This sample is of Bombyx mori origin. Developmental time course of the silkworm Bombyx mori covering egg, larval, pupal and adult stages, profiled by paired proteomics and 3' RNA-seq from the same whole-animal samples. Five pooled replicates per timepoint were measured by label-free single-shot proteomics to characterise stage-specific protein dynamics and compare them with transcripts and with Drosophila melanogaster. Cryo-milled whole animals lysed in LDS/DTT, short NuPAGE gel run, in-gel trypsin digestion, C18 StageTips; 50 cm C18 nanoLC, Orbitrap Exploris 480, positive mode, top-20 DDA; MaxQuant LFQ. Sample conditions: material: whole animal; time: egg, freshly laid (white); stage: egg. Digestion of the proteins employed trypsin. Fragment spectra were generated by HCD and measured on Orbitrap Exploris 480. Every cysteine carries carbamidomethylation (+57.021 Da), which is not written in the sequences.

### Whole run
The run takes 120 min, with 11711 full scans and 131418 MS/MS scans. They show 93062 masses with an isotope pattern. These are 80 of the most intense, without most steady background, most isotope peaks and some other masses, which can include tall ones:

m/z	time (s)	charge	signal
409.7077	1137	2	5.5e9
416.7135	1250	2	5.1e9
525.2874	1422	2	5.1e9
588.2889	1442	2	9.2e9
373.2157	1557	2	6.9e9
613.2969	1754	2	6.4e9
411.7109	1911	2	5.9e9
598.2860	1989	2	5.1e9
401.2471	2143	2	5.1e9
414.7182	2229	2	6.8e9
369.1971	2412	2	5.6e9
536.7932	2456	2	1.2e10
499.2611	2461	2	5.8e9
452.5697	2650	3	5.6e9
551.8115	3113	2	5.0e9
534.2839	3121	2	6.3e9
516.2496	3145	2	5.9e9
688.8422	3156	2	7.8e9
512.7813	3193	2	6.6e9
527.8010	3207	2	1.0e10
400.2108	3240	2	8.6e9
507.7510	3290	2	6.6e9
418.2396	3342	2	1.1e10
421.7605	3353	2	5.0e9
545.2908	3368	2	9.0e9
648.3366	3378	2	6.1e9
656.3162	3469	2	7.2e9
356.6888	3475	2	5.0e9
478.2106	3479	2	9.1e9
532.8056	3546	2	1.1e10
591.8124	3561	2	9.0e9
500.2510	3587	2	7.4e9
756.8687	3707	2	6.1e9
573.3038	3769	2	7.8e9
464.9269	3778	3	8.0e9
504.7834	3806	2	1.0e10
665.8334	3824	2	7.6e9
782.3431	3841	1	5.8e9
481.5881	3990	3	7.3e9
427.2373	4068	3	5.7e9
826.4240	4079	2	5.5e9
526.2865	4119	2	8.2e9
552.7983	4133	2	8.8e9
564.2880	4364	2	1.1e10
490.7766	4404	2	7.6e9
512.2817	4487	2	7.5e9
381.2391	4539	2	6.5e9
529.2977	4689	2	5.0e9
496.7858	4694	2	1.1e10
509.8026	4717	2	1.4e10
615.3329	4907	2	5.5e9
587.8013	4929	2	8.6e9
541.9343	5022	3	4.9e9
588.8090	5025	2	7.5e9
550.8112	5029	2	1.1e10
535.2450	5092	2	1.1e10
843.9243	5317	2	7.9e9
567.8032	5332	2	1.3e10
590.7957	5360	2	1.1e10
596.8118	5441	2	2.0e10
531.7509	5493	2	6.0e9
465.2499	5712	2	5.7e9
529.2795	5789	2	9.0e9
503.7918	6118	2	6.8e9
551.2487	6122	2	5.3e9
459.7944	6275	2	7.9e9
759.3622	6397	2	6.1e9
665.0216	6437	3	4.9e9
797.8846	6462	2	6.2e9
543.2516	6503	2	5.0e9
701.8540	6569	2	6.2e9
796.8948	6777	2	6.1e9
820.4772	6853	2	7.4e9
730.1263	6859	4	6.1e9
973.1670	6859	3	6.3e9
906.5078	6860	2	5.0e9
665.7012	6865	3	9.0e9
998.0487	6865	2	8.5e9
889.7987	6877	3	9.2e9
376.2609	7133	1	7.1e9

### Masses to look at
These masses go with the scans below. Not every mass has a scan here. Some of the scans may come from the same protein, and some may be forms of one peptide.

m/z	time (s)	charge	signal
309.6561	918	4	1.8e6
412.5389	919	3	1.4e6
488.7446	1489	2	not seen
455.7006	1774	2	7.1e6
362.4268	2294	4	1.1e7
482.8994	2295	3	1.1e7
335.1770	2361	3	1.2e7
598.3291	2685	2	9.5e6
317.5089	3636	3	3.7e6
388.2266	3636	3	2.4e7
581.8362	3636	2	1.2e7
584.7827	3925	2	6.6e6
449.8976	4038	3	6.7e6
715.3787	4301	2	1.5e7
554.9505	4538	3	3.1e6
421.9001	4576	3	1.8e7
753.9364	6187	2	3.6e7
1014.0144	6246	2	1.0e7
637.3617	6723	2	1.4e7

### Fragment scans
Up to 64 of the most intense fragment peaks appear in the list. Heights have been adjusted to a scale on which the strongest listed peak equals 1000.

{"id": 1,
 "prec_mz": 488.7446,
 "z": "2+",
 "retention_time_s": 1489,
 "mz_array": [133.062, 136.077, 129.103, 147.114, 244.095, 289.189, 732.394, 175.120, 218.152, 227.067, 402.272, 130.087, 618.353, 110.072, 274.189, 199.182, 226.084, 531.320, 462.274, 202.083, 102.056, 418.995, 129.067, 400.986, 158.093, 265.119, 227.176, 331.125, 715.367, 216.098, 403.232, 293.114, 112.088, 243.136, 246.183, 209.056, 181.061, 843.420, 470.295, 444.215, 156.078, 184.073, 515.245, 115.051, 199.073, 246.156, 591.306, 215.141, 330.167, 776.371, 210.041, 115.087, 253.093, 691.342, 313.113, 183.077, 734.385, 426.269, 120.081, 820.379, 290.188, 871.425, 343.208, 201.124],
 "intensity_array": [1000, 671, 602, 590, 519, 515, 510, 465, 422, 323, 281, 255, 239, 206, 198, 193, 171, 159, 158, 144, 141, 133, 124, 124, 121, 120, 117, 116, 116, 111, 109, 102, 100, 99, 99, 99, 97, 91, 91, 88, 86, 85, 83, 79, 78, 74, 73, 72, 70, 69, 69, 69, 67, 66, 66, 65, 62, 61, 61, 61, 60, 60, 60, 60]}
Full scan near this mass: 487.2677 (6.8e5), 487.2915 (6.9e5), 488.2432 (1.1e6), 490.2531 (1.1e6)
Peaks accounted for: [(102.06, "imm E"), (129.10, "y(1)-H2O"), (130.09, "y(1)-NH3"), (147.11, "y(1)"), (201.12, "y(2)-NH3"), (216.10, "a(2)"), (218.15, "y(2)"), (226.08, "b(2)-H2O"), (227.07, "b(2)-NH3"), (244.10, "b(2)"), (289.19, "y(3)"), (330.17, "internal-SEL"), (331.13, "internal-NSE"), (402.27, "y(4)"), (444.22, "internal-NSEL"), (531.32, "y(5)"), (618.35, "y(6)"), (715.37, "y(7)-NH3"), (732.39, "y(7)"), (843.42, "y(8)-NH3")]
Top candidate: DQNSELAAK isolated at M+1
Estimated probability: 99%
From: Eukaryotic translation initiation factor 3 subunit M (101737255, A0A8R1WIC7)

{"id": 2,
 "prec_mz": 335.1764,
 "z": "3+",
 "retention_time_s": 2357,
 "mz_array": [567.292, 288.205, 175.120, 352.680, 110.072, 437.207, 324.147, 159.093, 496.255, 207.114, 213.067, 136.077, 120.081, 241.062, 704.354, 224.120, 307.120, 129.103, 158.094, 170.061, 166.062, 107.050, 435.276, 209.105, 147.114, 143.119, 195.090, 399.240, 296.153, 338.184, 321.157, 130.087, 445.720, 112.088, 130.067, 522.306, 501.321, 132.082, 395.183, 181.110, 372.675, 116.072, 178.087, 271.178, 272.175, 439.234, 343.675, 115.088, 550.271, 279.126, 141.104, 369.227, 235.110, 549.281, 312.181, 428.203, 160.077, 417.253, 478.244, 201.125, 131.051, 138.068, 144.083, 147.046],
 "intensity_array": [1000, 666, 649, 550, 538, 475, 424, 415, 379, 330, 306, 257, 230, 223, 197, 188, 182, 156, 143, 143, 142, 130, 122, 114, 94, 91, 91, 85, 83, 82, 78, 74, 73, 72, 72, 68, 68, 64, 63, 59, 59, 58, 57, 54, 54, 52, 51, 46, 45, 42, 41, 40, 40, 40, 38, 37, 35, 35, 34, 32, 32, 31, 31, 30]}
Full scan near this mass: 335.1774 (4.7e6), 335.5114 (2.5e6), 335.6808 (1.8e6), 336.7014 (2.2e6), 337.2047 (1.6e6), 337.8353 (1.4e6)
Peaks accounted for: [(110.07, "imm H"), (112.09, "imm R-NH3"), (136.08, "imm Y"), (158.09, "y(1)-NH3"), (159.09, "imm W"), (175.12, "y(1)"), (181.11, "internal-HA-CO"), (209.11, "internal-HA"), (272.18, "a(2)"), (296.15, "internal-WH-CO"), (321.16, "y(2)-NH3"), (324.15, "internal-WH"), (338.18, "y(2)"), (343.68, "y(6)-H2O^2"), (352.68, "y(6)^2"), (395.18, "internal-WHA"), (437.21, "y(7)-NH3^2"), (439.23, "y(3)"), (445.72, "y(7)^2"), (478.24, "y(4)-H2O"), (496.26, "y(4)"), (549.28, "y(5)-H2O"), (550.27, "y(5)-NH3"), (567.29, "y(5)"), (704.35, "y(6)")]
Top candidate: IWHAGTYR
Estimated probability: 99%
From: Coatomer subunit beta' (100379187, A0A8R2C5D3)

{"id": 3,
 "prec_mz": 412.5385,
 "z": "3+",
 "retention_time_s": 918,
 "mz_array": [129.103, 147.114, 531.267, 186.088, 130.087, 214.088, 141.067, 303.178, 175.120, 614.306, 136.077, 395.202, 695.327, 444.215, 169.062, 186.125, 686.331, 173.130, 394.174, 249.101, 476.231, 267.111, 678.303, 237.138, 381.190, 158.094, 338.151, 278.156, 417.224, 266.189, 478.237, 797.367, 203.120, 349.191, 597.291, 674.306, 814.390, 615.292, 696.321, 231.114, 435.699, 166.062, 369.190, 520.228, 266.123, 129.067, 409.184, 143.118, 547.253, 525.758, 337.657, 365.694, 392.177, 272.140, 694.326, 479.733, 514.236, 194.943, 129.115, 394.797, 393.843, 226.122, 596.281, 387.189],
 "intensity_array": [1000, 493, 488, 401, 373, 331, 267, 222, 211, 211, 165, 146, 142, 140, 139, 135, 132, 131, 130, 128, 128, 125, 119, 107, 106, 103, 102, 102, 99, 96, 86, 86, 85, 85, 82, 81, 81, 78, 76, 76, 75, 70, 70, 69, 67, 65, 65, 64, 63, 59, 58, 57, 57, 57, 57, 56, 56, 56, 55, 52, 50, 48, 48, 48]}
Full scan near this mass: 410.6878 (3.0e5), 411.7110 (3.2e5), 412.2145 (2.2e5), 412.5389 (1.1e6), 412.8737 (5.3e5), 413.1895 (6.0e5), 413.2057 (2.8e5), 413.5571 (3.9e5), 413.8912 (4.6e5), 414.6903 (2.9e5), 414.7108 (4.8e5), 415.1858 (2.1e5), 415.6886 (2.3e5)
Peaks accounted for: [(129.10, "y(1)-H2O"), (130.09, "y(1)-NH3"), (147.11, "y(1)"), (158.09, "a(2)"), (169.06, "b(2)-NH3"), (186.09, "b(2)"), (278.16, "y(2)"), (338.15, "internal-AHE"), (349.19, "y(3)"), (409.18, "internal-AHEA"), (435.70, "b(8)-NH3^2"), (444.22, "b(8)^2"), (476.23, "y(8)^2"), (478.24, "y(4)"), (479.73, "b(9)^2"), (525.76, "y(9)^2"), (597.29, "y(5)-H2O"), (615.29, "y(5)"), (686.33, "y(6)"), (797.37, "y(7)-NH3"), (814.39, "y(7)")]
Top candidate: ANVHQAHEAMK
Estimated probability: 99%
From: Eukaryotic translation initiation factor 3 subunit M (101737255, A0A8R1WIC7)

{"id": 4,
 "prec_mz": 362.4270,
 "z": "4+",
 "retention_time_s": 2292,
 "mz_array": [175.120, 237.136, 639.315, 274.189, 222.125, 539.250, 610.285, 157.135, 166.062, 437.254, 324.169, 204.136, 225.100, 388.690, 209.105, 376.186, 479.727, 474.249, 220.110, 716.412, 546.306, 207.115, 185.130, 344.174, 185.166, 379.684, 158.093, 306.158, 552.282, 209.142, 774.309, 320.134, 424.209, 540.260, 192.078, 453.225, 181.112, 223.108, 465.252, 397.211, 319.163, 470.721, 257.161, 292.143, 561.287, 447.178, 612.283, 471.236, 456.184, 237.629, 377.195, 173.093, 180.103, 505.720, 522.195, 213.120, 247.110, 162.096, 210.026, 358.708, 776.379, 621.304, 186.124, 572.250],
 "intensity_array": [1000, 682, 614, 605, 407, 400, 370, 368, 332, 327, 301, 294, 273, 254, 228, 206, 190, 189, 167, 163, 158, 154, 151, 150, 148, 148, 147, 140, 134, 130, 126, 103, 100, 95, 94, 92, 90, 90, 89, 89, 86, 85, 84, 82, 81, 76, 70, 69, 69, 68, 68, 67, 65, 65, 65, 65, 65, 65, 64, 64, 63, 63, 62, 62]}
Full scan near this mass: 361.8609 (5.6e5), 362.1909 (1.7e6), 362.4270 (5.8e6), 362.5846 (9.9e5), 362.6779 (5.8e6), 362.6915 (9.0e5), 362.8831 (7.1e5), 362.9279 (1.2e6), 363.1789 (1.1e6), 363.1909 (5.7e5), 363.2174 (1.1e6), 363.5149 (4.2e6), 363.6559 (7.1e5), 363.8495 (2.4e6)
Peaks accounted for: [(158.09, "y(1)-NH3"), (175.12, "y(1)"), (209.11, "internal-AH"), (209.14, "a(2)"), (225.10, "internal-HS"), (237.14, "b(2)"), (257.16, "y(2)-NH3"), (274.19, "y(2)"), (306.16, "b(3)-H2O"), (324.17, "b(3)"), (379.68, "y(6)-H2O^2"), (388.69, "y(6)^2"), (424.21, "y(7)^2"), (437.25, "y(3)"), (453.23, "b(4)-H2O"), (471.24, "b(4)"), (479.73, "y(8)-H2O^2"), (505.72, "b(9)^2"), (552.28, "y(4)"), (621.30, "y(5)-H2O"), (639.32, "y(5)"), (776.38, "y(6)")]
Top candidate: VHSFEAHSDYVR
Estimated probability: 99%
From: Coatomer subunit beta' (100379187, A0A8R2C5D3)

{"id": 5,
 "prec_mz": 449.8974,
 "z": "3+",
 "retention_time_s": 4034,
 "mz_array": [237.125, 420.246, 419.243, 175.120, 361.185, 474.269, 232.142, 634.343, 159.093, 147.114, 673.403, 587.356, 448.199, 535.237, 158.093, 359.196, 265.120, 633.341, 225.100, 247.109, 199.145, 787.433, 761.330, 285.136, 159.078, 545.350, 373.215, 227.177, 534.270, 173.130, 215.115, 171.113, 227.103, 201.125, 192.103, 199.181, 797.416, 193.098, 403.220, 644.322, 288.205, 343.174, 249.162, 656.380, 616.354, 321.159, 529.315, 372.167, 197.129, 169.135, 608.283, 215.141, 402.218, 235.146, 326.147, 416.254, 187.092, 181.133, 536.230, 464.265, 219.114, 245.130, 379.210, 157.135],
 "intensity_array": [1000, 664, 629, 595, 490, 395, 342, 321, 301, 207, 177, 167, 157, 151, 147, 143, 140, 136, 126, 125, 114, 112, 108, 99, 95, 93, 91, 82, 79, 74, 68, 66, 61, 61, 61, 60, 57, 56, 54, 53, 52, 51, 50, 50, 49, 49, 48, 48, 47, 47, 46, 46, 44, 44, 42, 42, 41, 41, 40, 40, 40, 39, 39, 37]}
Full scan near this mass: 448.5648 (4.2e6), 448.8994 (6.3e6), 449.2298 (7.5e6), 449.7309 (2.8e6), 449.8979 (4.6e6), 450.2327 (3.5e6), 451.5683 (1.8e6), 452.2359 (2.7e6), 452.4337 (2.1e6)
Peaks accounted for: [(158.09, "y(1)-NH3"), (175.12, "y(1)"), (215.12, "y(2)-NH3"), (232.14, "y(2)"), (343.17, "y(3)-H2O"), (361.19, "y(3)"), (372.17, "b(6)-H2O^2"), (448.20, "b(3)"), (474.27, "y(4)"), (535.24, "b(4)"), (587.36, "y(5)"), (761.33, "b(6)")]
Top candidate: YFHSPELLEGR
Estimated probability: 99%
From: RING-type domain-containing protein (A0A8R2M164)

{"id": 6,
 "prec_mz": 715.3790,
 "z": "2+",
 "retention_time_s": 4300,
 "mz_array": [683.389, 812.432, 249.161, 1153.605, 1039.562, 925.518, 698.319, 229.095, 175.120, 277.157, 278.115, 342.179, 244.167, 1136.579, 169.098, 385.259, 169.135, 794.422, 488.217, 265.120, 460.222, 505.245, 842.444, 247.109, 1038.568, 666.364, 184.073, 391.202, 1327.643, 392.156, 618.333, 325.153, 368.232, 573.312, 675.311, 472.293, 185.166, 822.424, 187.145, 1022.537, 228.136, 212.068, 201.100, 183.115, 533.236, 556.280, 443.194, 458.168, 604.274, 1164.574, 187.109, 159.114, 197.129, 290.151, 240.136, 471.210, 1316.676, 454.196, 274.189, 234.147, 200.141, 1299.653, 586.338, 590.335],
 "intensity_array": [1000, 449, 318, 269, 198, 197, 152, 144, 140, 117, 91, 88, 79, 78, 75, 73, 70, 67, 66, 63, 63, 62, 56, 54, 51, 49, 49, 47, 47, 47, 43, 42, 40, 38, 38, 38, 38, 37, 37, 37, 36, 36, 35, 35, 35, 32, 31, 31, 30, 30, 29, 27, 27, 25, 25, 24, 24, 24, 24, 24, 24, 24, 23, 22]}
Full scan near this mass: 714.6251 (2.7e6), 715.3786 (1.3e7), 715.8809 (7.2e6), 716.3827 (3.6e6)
Peaks accounted for: [(175.12, "y(1)"), (200.14, "internal-NL-CO"), (201.10, "internal-NN-CO"), (228.14, "internal-NL"), (229.10, "internal-NN"), (249.16, "a(2)"), (277.16, "b(2)"), (278.12, "internal-YN"), (342.18, "internal-NNL"), (368.23, "y(3)-NH3"), (385.26, "y(3)"), (391.20, "b(3)"), (472.29, "y(4)"), (488.22, "b(4)-NH3"), (505.25, "b(4)"), (586.34, "y(5)"), (590.34, "a(5)"), (618.33, "b(5)"), (666.36, "y(6)-NH3"), (683.39, "y(6)"), (794.42, "y(7)-H2O"), (812.43, "y(7)"), (925.52, "y(8)"), (1022.54, "y(9)-NH3"), (1039.56, "y(9)"), (1136.58, "y(10)-NH3"), (1153.61, "y(10)"), (1299.65, "y(11)-NH3"), (1316.68, "y(11)")]
Top candidate: LYNNLEPNSPLR
Estimated probability: 99%
From: Eukaryotic translation initiation factor 3 subunit M (101737255, A0A8R1WIC7)

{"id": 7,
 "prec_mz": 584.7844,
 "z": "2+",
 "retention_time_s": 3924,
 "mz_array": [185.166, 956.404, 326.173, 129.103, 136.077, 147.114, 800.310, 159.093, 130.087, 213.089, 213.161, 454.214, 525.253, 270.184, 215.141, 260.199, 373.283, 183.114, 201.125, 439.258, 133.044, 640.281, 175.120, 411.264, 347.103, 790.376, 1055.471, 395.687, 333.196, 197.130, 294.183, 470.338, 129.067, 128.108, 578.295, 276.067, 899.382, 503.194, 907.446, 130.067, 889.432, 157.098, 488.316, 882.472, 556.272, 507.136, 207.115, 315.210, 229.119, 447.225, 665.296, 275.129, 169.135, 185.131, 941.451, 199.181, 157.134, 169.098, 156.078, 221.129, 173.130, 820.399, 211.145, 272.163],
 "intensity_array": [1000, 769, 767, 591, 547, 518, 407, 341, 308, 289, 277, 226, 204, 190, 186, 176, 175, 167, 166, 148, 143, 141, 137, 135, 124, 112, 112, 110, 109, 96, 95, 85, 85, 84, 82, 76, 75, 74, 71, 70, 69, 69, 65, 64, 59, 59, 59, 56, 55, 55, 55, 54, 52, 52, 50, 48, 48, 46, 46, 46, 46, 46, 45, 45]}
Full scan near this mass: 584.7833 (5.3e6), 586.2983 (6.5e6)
Peaks accounted for: [(129.10, "y(1)-H2O"), (130.09, "y(1)-NH3"), (133.04, "imm C(cam)"), (147.11, "y(1)"), (157.10, "internal-VG"), (185.17, "a(2)"), (213.16, "b(2)"), (270.18, "b(3)"), (276.07, "internal-CD"), (294.18, "y(2)"), (347.10, "internal-CDA"), (454.21, "y(3)"), (507.14, "internal-CDAC"), (525.25, "y(4)"), (640.28, "y(5)"), (800.31, "y(6)"), (899.38, "y(7)"), (956.40, "y(8)"), (1055.47, "y(9)")]
Top candidate: IVGVCDACFK
Estimated probability: 99%
From: Eukaryotic translation initiation factor 3 subunit M (101737255, A0A8R1WIC7)

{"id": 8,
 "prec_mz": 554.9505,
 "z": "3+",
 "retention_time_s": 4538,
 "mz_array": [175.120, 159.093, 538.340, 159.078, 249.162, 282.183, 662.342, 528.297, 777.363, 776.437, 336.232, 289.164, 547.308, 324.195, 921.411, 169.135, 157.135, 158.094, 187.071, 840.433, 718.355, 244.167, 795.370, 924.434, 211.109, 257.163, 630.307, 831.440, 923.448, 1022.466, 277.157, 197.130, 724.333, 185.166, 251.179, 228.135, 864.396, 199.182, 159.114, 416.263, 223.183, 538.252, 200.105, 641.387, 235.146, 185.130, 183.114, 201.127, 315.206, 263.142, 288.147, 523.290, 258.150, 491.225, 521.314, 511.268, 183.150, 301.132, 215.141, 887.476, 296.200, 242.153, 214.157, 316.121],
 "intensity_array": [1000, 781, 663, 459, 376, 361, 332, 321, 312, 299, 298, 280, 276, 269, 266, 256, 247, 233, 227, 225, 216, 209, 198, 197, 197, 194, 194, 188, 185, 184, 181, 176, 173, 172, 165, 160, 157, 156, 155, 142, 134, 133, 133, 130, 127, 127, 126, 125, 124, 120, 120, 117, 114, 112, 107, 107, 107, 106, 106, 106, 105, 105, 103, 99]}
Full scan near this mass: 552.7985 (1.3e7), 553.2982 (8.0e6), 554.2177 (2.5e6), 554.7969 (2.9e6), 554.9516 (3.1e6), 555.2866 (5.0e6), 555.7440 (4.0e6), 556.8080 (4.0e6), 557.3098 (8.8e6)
Peaks accounted for: [(158.09, "y(1)-NH3"), (159.09, "imm W"), (175.12, "y(1)"), (416.26, "y(3)"), (511.27, "b(4)-NH3"), (528.30, "b(4)"), (547.31, "y(4)"), (641.39, "b(5)"), (662.34, "y(5)"), (777.36, "y(6)"), (864.40, "y(7)"), (921.41, "y(8)"), (1022.47, "y(9)")]
Top candidate: KNWVITGSDDMQIR
Estimated probability: 99%
From: Coatomer subunit beta' (100379187, A0A8R2C5D3)

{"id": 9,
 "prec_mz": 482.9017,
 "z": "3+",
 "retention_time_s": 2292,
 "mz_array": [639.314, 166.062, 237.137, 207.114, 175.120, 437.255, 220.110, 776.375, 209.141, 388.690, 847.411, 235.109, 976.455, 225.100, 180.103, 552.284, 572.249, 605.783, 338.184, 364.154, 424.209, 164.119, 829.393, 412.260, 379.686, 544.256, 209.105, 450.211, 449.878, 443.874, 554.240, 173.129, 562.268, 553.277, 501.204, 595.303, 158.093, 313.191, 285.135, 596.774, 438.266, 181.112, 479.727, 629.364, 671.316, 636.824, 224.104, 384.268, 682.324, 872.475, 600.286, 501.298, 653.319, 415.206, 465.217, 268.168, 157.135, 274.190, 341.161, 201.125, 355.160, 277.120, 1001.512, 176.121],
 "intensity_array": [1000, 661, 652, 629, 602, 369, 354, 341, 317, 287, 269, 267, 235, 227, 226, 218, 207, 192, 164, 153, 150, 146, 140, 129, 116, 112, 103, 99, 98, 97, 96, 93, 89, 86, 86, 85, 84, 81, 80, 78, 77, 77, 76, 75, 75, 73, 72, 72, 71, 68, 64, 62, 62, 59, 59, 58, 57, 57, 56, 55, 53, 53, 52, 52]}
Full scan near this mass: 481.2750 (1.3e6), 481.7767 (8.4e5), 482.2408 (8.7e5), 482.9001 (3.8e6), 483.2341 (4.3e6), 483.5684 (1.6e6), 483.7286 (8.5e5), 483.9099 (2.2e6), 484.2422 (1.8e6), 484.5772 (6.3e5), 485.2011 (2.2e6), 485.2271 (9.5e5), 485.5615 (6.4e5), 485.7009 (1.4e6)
The same neutral mass as scan 4, at another charge and at about the same time. Shared peaks include scan 4's y(1), y(2), y(3), y(4), y(5), y(6), y(6)^2 and y(7)^2.
Peaks accounted for: [(158.09, "y(1)-NH3"), (175.12, "y(1)"), (176.12, "y(1) M+1"), (181.11, "internal-AH-CO"), (207.11, "internal-SF-CO"), (209.11, "internal-AH"), (209.14, "a(2)"), (225.10, "internal-HS"), (235.11, "internal-SF"), (237.14, "b(2)"), (274.19, "y(2)"), (277.12, "internal-FE"), (364.15, "internal-SFE"), (379.69, "y(6)-H2O^2"), (388.69, "y(6)^2"), (415.21, "y(7)-H2O^2"), (424.21, "y(7)^2"), (437.26, "y(3)"), (449.88, "y(11)^3"), (450.21, "y(11)^3 M+1"), (479.73, "y(8)-H2O^2"), (552.28, "y(4)"), (562.27, "y(9)^2"), (596.77, "y(10)-H2O^2"), (600.29, "b(5)"), (605.78, "y(10)^2"), (639.31, "y(5)"), (671.32, "b(6)"), (776.38, "y(6)"), (829.39, "y(7)-H2O"), (847.41, "y(7)"), (976.46, "y(8)")]
Top candidate: VHSFEAHSDYVR
Estimated probability: 99%
From: Coatomer subunit beta' (100379187, A0A8R2C5D3)

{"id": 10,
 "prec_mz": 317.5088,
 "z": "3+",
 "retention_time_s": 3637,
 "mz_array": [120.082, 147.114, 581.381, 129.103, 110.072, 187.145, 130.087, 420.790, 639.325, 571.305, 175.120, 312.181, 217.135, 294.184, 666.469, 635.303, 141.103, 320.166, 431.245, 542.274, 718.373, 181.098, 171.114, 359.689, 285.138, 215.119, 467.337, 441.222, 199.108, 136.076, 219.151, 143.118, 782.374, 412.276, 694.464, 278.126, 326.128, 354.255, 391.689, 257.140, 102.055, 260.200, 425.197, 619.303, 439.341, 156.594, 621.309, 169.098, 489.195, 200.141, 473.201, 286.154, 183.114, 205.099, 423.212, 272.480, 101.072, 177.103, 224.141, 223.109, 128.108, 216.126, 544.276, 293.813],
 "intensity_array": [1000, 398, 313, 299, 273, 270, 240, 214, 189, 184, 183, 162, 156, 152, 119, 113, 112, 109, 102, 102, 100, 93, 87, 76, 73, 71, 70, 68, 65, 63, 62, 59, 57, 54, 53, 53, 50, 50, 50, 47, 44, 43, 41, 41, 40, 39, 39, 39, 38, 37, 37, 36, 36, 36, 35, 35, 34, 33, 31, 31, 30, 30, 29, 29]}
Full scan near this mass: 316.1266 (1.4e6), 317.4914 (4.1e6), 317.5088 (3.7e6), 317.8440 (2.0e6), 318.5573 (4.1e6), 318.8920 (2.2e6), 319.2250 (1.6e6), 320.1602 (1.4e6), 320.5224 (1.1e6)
Peaks accounted for: [(102.06, "imm E"), (110.07, "imm H"), (156.59, "y(2)^2"), (171.11, "a(2)"), (175.12, "y(1)"), (181.10, "b(2)-H2O"), (199.11, "b(2)"), (294.18, "b(3)-H2O"), (312.18, "y(2)"), (320.17, "y(5)^2"), (423.21, "y(3)-H2O"), (441.22, "y(3)"), (542.27, "y(4)"), (621.31, "y(5)-H2O"), (639.33, "y(5)")]
Top candidate: PTIPTEHR
Estimated probability: 99%
From: Coatomer subunit beta' (100379187, A0A8R2C5D3)

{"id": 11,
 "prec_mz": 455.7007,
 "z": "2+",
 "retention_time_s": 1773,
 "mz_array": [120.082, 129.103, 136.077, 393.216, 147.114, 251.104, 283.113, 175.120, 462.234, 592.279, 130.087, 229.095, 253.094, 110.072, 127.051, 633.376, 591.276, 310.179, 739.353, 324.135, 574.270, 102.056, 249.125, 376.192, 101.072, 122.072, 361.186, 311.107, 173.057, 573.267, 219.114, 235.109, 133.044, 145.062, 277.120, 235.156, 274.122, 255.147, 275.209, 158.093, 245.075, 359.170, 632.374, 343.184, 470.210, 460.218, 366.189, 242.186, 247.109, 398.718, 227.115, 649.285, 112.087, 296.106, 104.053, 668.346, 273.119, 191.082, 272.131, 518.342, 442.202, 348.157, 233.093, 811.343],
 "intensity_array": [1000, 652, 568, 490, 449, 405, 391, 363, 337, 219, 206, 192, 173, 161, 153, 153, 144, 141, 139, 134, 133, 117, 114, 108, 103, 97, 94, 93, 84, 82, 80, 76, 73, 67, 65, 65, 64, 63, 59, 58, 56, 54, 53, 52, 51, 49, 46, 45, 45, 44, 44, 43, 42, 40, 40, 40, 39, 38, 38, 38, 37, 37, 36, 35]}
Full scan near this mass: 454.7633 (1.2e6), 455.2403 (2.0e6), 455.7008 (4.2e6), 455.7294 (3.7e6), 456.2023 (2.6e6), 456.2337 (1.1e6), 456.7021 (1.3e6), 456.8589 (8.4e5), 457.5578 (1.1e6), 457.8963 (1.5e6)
Peaks accounted for: [(102.06, "imm E"), (112.09, "imm R-NH3"), (120.08, "imm F"), (145.06, "a(2)"), (158.09, "y(1)-NH3"), (173.06, "b(2)"), (175.12, "y(1)"), (273.12, "y(2)-NH3"), (361.19, "y(3)"), (462.23, "y(4)"), (573.27, "y(5)-H2O"), (591.28, "y(5)")]
Top candidate: GDFETADR
Estimated probability: 99%
From: Coatomer subunit beta' (100379187, A0A8R2C5D3)

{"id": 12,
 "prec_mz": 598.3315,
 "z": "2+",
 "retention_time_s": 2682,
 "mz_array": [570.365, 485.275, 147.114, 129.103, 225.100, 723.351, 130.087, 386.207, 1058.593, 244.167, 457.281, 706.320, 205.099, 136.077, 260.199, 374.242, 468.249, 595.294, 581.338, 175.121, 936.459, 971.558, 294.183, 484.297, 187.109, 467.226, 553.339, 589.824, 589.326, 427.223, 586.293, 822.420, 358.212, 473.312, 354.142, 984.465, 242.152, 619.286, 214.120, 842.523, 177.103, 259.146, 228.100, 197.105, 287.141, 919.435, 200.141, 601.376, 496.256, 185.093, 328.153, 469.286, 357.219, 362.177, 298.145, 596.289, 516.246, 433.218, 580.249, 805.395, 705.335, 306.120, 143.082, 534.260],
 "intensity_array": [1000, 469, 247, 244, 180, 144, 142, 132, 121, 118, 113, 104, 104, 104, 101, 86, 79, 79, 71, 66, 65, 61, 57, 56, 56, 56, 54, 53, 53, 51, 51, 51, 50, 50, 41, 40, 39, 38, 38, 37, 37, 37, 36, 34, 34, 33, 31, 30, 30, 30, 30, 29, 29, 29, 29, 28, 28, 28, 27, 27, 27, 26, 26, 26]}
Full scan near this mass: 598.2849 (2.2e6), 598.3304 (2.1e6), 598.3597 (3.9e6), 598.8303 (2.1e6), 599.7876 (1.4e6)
Peaks accounted for: [(129.10, "y(1)-H2O"), (130.09, "y(1)-NH3"), (147.11, "y(1)"), (197.11, "a(2)"), (225.10, "b(2)"), (260.20, "y(2)"), (298.15, "b(5)^2"), (354.14, "b(3)"), (357.22, "y(3)-NH3"), (362.18, "b(6)^2"), (374.24, "y(3)"), (467.23, "b(4)"), (473.31, "y(4)"), (589.33, "parent-H2O^2"), (589.82, "parent-NH3^2"), (595.29, "b(5)"), (601.38, "y(5)"), (705.34, "b(6)-H2O"), (706.32, "b(6)-NH3"), (723.35, "b(6)"), (805.40, "b(7)-NH3"), (822.42, "b(7)"), (842.52, "y(7)"), (919.44, "b(8)-NH3"), (936.46, "b(8)"), (971.56, "y(8)"), (1058.59, "y(9)")]
Top candidate: HSELQQVNLK
Estimated probability: 99%
From: Coatomer subunit beta' (100379187, A0A8R2C5D3)

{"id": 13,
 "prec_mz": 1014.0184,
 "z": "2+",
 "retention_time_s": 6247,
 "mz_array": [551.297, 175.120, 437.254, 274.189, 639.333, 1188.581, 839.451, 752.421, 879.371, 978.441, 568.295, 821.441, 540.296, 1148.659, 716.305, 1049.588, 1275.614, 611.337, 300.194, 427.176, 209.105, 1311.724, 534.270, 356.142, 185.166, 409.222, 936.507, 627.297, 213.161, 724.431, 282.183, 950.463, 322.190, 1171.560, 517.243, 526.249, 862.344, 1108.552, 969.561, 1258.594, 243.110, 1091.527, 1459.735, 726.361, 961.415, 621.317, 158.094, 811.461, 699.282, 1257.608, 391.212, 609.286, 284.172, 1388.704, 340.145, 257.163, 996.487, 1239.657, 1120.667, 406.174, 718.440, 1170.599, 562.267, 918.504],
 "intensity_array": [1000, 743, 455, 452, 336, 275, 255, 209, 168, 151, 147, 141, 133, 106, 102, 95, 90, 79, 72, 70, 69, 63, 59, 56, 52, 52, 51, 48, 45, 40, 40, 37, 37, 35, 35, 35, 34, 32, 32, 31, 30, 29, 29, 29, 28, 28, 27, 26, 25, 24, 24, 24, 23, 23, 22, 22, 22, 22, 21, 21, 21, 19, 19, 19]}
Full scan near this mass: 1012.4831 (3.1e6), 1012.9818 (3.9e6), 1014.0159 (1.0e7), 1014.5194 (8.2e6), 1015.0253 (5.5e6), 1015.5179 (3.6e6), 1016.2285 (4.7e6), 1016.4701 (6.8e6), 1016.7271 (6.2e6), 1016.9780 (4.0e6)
Peaks accounted for: [(158.09, "y(1)-NH3"), (175.12, "y(1)"), (185.17, "a(2)"), (209.11, "internal-HA"), (213.16, "b(2)"), (257.16, "y(2)-NH3"), (274.19, "y(2)"), (282.18, "b(3)-H2O"), (300.19, "b(3)"), (322.19, "internal-HAL"), (340.15, "internal-MHA"), (356.14, "internal-SMH"), (409.22, "internal-HALS"), (427.18, "internal-SMHA"), (437.25, "y(3)"), (534.27, "y(4)-NH3"), (540.30, "a(5)"), (551.30, "y(4)"), (568.30, "b(5)"), (611.34, "a(6)"), (621.32, "b(6)-H2O"), (639.33, "b(6)"), (752.42, "b(7)"), (811.46, "a(8)"), (821.44, "b(8)-H2O"), (839.45, "b(8)"), (936.51, "b(9)"), (1171.56, "y(9)-NH3"), (1257.61, "y(10)-H2O"), (1258.59, "y(10)-NH3"), (1388.70, "y(11)")]
Top candidate: IVSMHALSPFVYMNYVR
Estimated probability: 75%
Also possible: another sequence or form 25%

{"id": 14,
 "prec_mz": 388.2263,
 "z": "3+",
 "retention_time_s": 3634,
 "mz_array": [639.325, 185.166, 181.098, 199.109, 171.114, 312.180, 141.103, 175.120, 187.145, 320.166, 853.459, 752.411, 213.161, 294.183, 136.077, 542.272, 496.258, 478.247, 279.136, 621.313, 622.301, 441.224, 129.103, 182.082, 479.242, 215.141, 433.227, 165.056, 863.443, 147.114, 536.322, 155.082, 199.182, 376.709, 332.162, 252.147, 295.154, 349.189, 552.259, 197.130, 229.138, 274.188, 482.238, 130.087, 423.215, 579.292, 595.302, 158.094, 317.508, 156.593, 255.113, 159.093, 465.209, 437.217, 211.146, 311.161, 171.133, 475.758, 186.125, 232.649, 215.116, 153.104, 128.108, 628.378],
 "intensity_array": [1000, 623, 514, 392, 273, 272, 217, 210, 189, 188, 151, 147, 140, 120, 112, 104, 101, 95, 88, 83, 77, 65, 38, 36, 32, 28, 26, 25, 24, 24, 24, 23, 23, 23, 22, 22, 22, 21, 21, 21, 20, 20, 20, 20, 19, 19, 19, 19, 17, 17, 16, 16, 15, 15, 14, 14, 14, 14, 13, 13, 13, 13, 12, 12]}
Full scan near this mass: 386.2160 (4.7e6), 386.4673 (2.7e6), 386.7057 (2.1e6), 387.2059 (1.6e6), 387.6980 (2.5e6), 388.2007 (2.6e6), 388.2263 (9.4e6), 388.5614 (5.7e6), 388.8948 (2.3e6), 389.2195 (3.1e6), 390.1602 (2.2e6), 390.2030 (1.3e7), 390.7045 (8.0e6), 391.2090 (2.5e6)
Compared with scan 10, this peptide measures about 212.15 Da heavier. The two peak together, so the shorter may have broken off the longer in the ion source. Shared peaks include scan 10's y(1), y(2), y(2)^2, y(3), y(4), y(5) and y(5)^2.
Peaks accounted for: [(156.59, "y(2)^2"), (158.09, "y(1)-NH3"), (171.11, "internal-PT-CO"), (175.12, "y(1)"), (181.10, "internal-PT-H2O"), (185.17, "a(2)"), (187.15, "internal-TI-CO"), (197.13, "internal-TI-H2O"), (199.11, "internal-PT"), (211.15, "internal-LP"), (213.16, "b(2)"), (215.14, "internal-TI"), (295.15, "y(2)-NH3"), (311.16, "y(5)-H2O^2"), (312.18, "y(2)"), (317.51, "y(8)^3"), (320.17, "y(5)^2"), (376.71, "y(6)^2"), (423.22, "y(3)-H2O"), (441.22, "y(3)"), (465.21, "internal-PTEH"), (475.76, "y(8)^2"), (542.27, "y(4)"), (621.31, "y(5)-H2O"), (622.30, "y(5)-NH3"), (639.33, "y(5)"), (752.41, "y(6)"), (853.46, "y(7)")]
Top candidate: VLPTIPTEHR
Estimated probability: 99%
From: Coatomer subunit beta' (100379187, A0A8R2C5D3)

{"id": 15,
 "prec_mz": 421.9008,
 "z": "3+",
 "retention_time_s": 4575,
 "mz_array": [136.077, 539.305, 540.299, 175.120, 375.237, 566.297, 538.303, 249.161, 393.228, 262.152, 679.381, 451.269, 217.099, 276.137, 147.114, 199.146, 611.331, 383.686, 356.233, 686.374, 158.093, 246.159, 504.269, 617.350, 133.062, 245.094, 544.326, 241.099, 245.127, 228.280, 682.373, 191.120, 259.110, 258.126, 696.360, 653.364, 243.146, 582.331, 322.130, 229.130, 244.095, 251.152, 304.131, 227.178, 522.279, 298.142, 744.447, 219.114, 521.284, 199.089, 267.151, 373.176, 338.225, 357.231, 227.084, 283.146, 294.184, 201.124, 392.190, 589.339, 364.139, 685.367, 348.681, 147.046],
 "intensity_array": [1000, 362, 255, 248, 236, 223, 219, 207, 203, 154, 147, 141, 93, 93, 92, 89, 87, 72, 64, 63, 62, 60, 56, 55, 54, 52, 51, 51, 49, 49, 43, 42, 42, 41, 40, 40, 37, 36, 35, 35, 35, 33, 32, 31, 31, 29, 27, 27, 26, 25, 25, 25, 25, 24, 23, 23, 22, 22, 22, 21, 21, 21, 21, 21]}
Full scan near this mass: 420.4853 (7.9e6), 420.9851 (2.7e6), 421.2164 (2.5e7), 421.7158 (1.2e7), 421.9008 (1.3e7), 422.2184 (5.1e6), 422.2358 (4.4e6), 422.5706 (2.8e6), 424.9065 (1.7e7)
Peaks accounted for: [(158.09, "y(1)-NH3"), (175.12, "y(1)"), (229.13, "y(2)-NH3"), (243.15, "b(2)"), (246.16, "y(2)"), (298.14, "internal-PEA"), (338.23, "b(3)-H2O"), (356.23, "b(3)"), (393.23, "y(3)"), (540.30, "y(4)"), (582.33, "b(5)"), (611.33, "y(5)"), (653.36, "b(6)"), (682.37, "y(6)")]
Top candidate: NKLPEAAFFAR
Estimated probability: 99%
From: Coatomer subunit beta' (100379187, A0A8R2C5D3)

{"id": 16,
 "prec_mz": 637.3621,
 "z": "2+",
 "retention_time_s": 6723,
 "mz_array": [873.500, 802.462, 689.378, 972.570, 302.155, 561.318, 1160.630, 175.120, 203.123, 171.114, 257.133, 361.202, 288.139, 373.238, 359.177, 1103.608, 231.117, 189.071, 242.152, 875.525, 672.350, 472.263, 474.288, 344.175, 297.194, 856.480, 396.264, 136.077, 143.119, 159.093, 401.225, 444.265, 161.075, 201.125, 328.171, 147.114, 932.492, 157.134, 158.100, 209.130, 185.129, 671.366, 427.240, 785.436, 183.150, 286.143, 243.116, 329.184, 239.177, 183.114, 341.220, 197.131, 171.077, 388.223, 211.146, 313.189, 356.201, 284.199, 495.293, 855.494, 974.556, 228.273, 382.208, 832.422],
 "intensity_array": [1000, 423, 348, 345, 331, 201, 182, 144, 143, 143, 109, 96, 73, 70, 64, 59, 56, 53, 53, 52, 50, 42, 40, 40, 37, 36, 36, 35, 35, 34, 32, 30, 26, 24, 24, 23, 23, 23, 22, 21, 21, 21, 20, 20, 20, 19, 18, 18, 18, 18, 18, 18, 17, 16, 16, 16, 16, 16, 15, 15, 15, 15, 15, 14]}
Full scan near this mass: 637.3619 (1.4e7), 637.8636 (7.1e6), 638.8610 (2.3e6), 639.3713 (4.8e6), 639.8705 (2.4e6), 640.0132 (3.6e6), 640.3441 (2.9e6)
Peaks accounted for: [(143.12, "a(2)"), (157.13, "internal-AL-CO"), (159.09, "imm W"), (161.08, "internal-GM-CO"), (171.11, "b(2)"), (175.12, "y(1)"), (183.11, "internal-SL-H2O"), (185.13, "internal-AL"), (189.07, "internal-GM"), (201.13, "internal-SL"), (203.12, "internal-MV-CO"), (231.12, "internal-MV"), (242.15, "internal-LQ"), (284.20, "internal-VAL"), (288.14, "internal-GMV"), (302.16, "b(3)"), (313.19, "internal-ALQ"), (329.18, "internal-LQS"), (344.18, "y(2)-NH3"), (359.18, "internal-GMVA"), (361.20, "y(2)"), (401.23, "b(4)"), (444.27, "a(5)"), (472.26, "b(5)"), (474.29, "y(3)"), (561.32, "y(4)"), (671.37, "y(5)-H2O"), (672.35, "y(5)-NH3"), (689.38, "y(5)"), (785.44, "y(6)-NH3"), (802.46, "y(6)"), (855.49, "y(7)-H2O"), (856.48, "y(7)-NH3"), (873.50, "y(7)"), (972.57, "y(8)"), (1103.61, "y(9)"), (1160.63, "y(10)")]
Top candidate: LGMVALQSLWR
Estimated probability: 99%
From: Eukaryotic translation initiation factor 3 subunit M (101737255, A0A8R1WIC7)

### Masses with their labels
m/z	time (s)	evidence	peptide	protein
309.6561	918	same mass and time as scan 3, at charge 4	ANVHQAHEAMK	Eukaryotic translation initiation factor 3 subunit M (A0A8R1WIC7)
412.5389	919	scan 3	ANVHQAHEAMK	Eukaryotic translation initiation factor 3 subunit M (A0A8R1WIC7)
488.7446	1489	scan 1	DQNSELAAK isolated at M+1	Eukaryotic translation initiation factor 3 subunit M (A0A8R1WIC7)
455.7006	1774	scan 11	GDFETADR	Coatomer subunit beta' (A0A8R2C5D3)
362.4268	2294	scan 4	VHSFEAHSDYVR	Coatomer subunit beta' (A0A8R2C5D3)
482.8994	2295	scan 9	VHSFEAHSDYVR	Coatomer subunit beta' (A0A8R2C5D3)
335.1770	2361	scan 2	IWHAGTYR	Coatomer subunit beta' (A0A8R2C5D3)
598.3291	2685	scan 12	HSELQQVNLK	Coatomer subunit beta' (A0A8R2C5D3)
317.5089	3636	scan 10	PTIPTEHR	Coatomer subunit beta' (A0A8R2C5D3)
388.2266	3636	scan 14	VLPTIPTEHR	Coatomer subunit beta' (A0A8R2C5D3)
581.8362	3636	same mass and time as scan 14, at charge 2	VLPTIPTEHR	Coatomer subunit beta' (A0A8R2C5D3)
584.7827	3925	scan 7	IVGVCDACFK	Eukaryotic translation initiation factor 3 subunit M (A0A8R1WIC7)
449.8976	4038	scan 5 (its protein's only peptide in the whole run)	YFHSPELLEGR	RING-type domain-containing protein (A0A8R2M164) (rests on one peptide)
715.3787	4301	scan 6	LYNNLEPNSPLR	Eukaryotic translation initiation factor 3 subunit M (A0A8R1WIC7)
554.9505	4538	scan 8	KNWVITGSDDMQIR	Coatomer subunit beta' (A0A8R2C5D3)
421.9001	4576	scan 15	NKLPEAAFFAR	Coatomer subunit beta' (A0A8R2C5D3)
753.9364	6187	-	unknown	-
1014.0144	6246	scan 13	IVSMHALSPFVYMNYVR (uncertain)	-
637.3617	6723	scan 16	LGMVALQSLWR	Eukaryotic translation initiation factor 3 subunit M (A0A8R1WIC7)

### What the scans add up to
- Scans 1, 3, 6, 7 and 16: 5 peptides of Eukaryotic translation initiation factor 3 subunit M (101737255, A0A8R1WIC7). These scans cover residues 46-55, 100-122, 176-184 and 360-370 of its 386 residues.
- Scans 2, 4, 8, 9, 10, 11, 12, 14 and 15: 8 peptides of Coatomer subunit beta' (100379187, A0A8R2C5D3). These scans cover residues 69-82, 92-103, 255-262, 320-329, 609-626 and 766-776 of its 939 residues.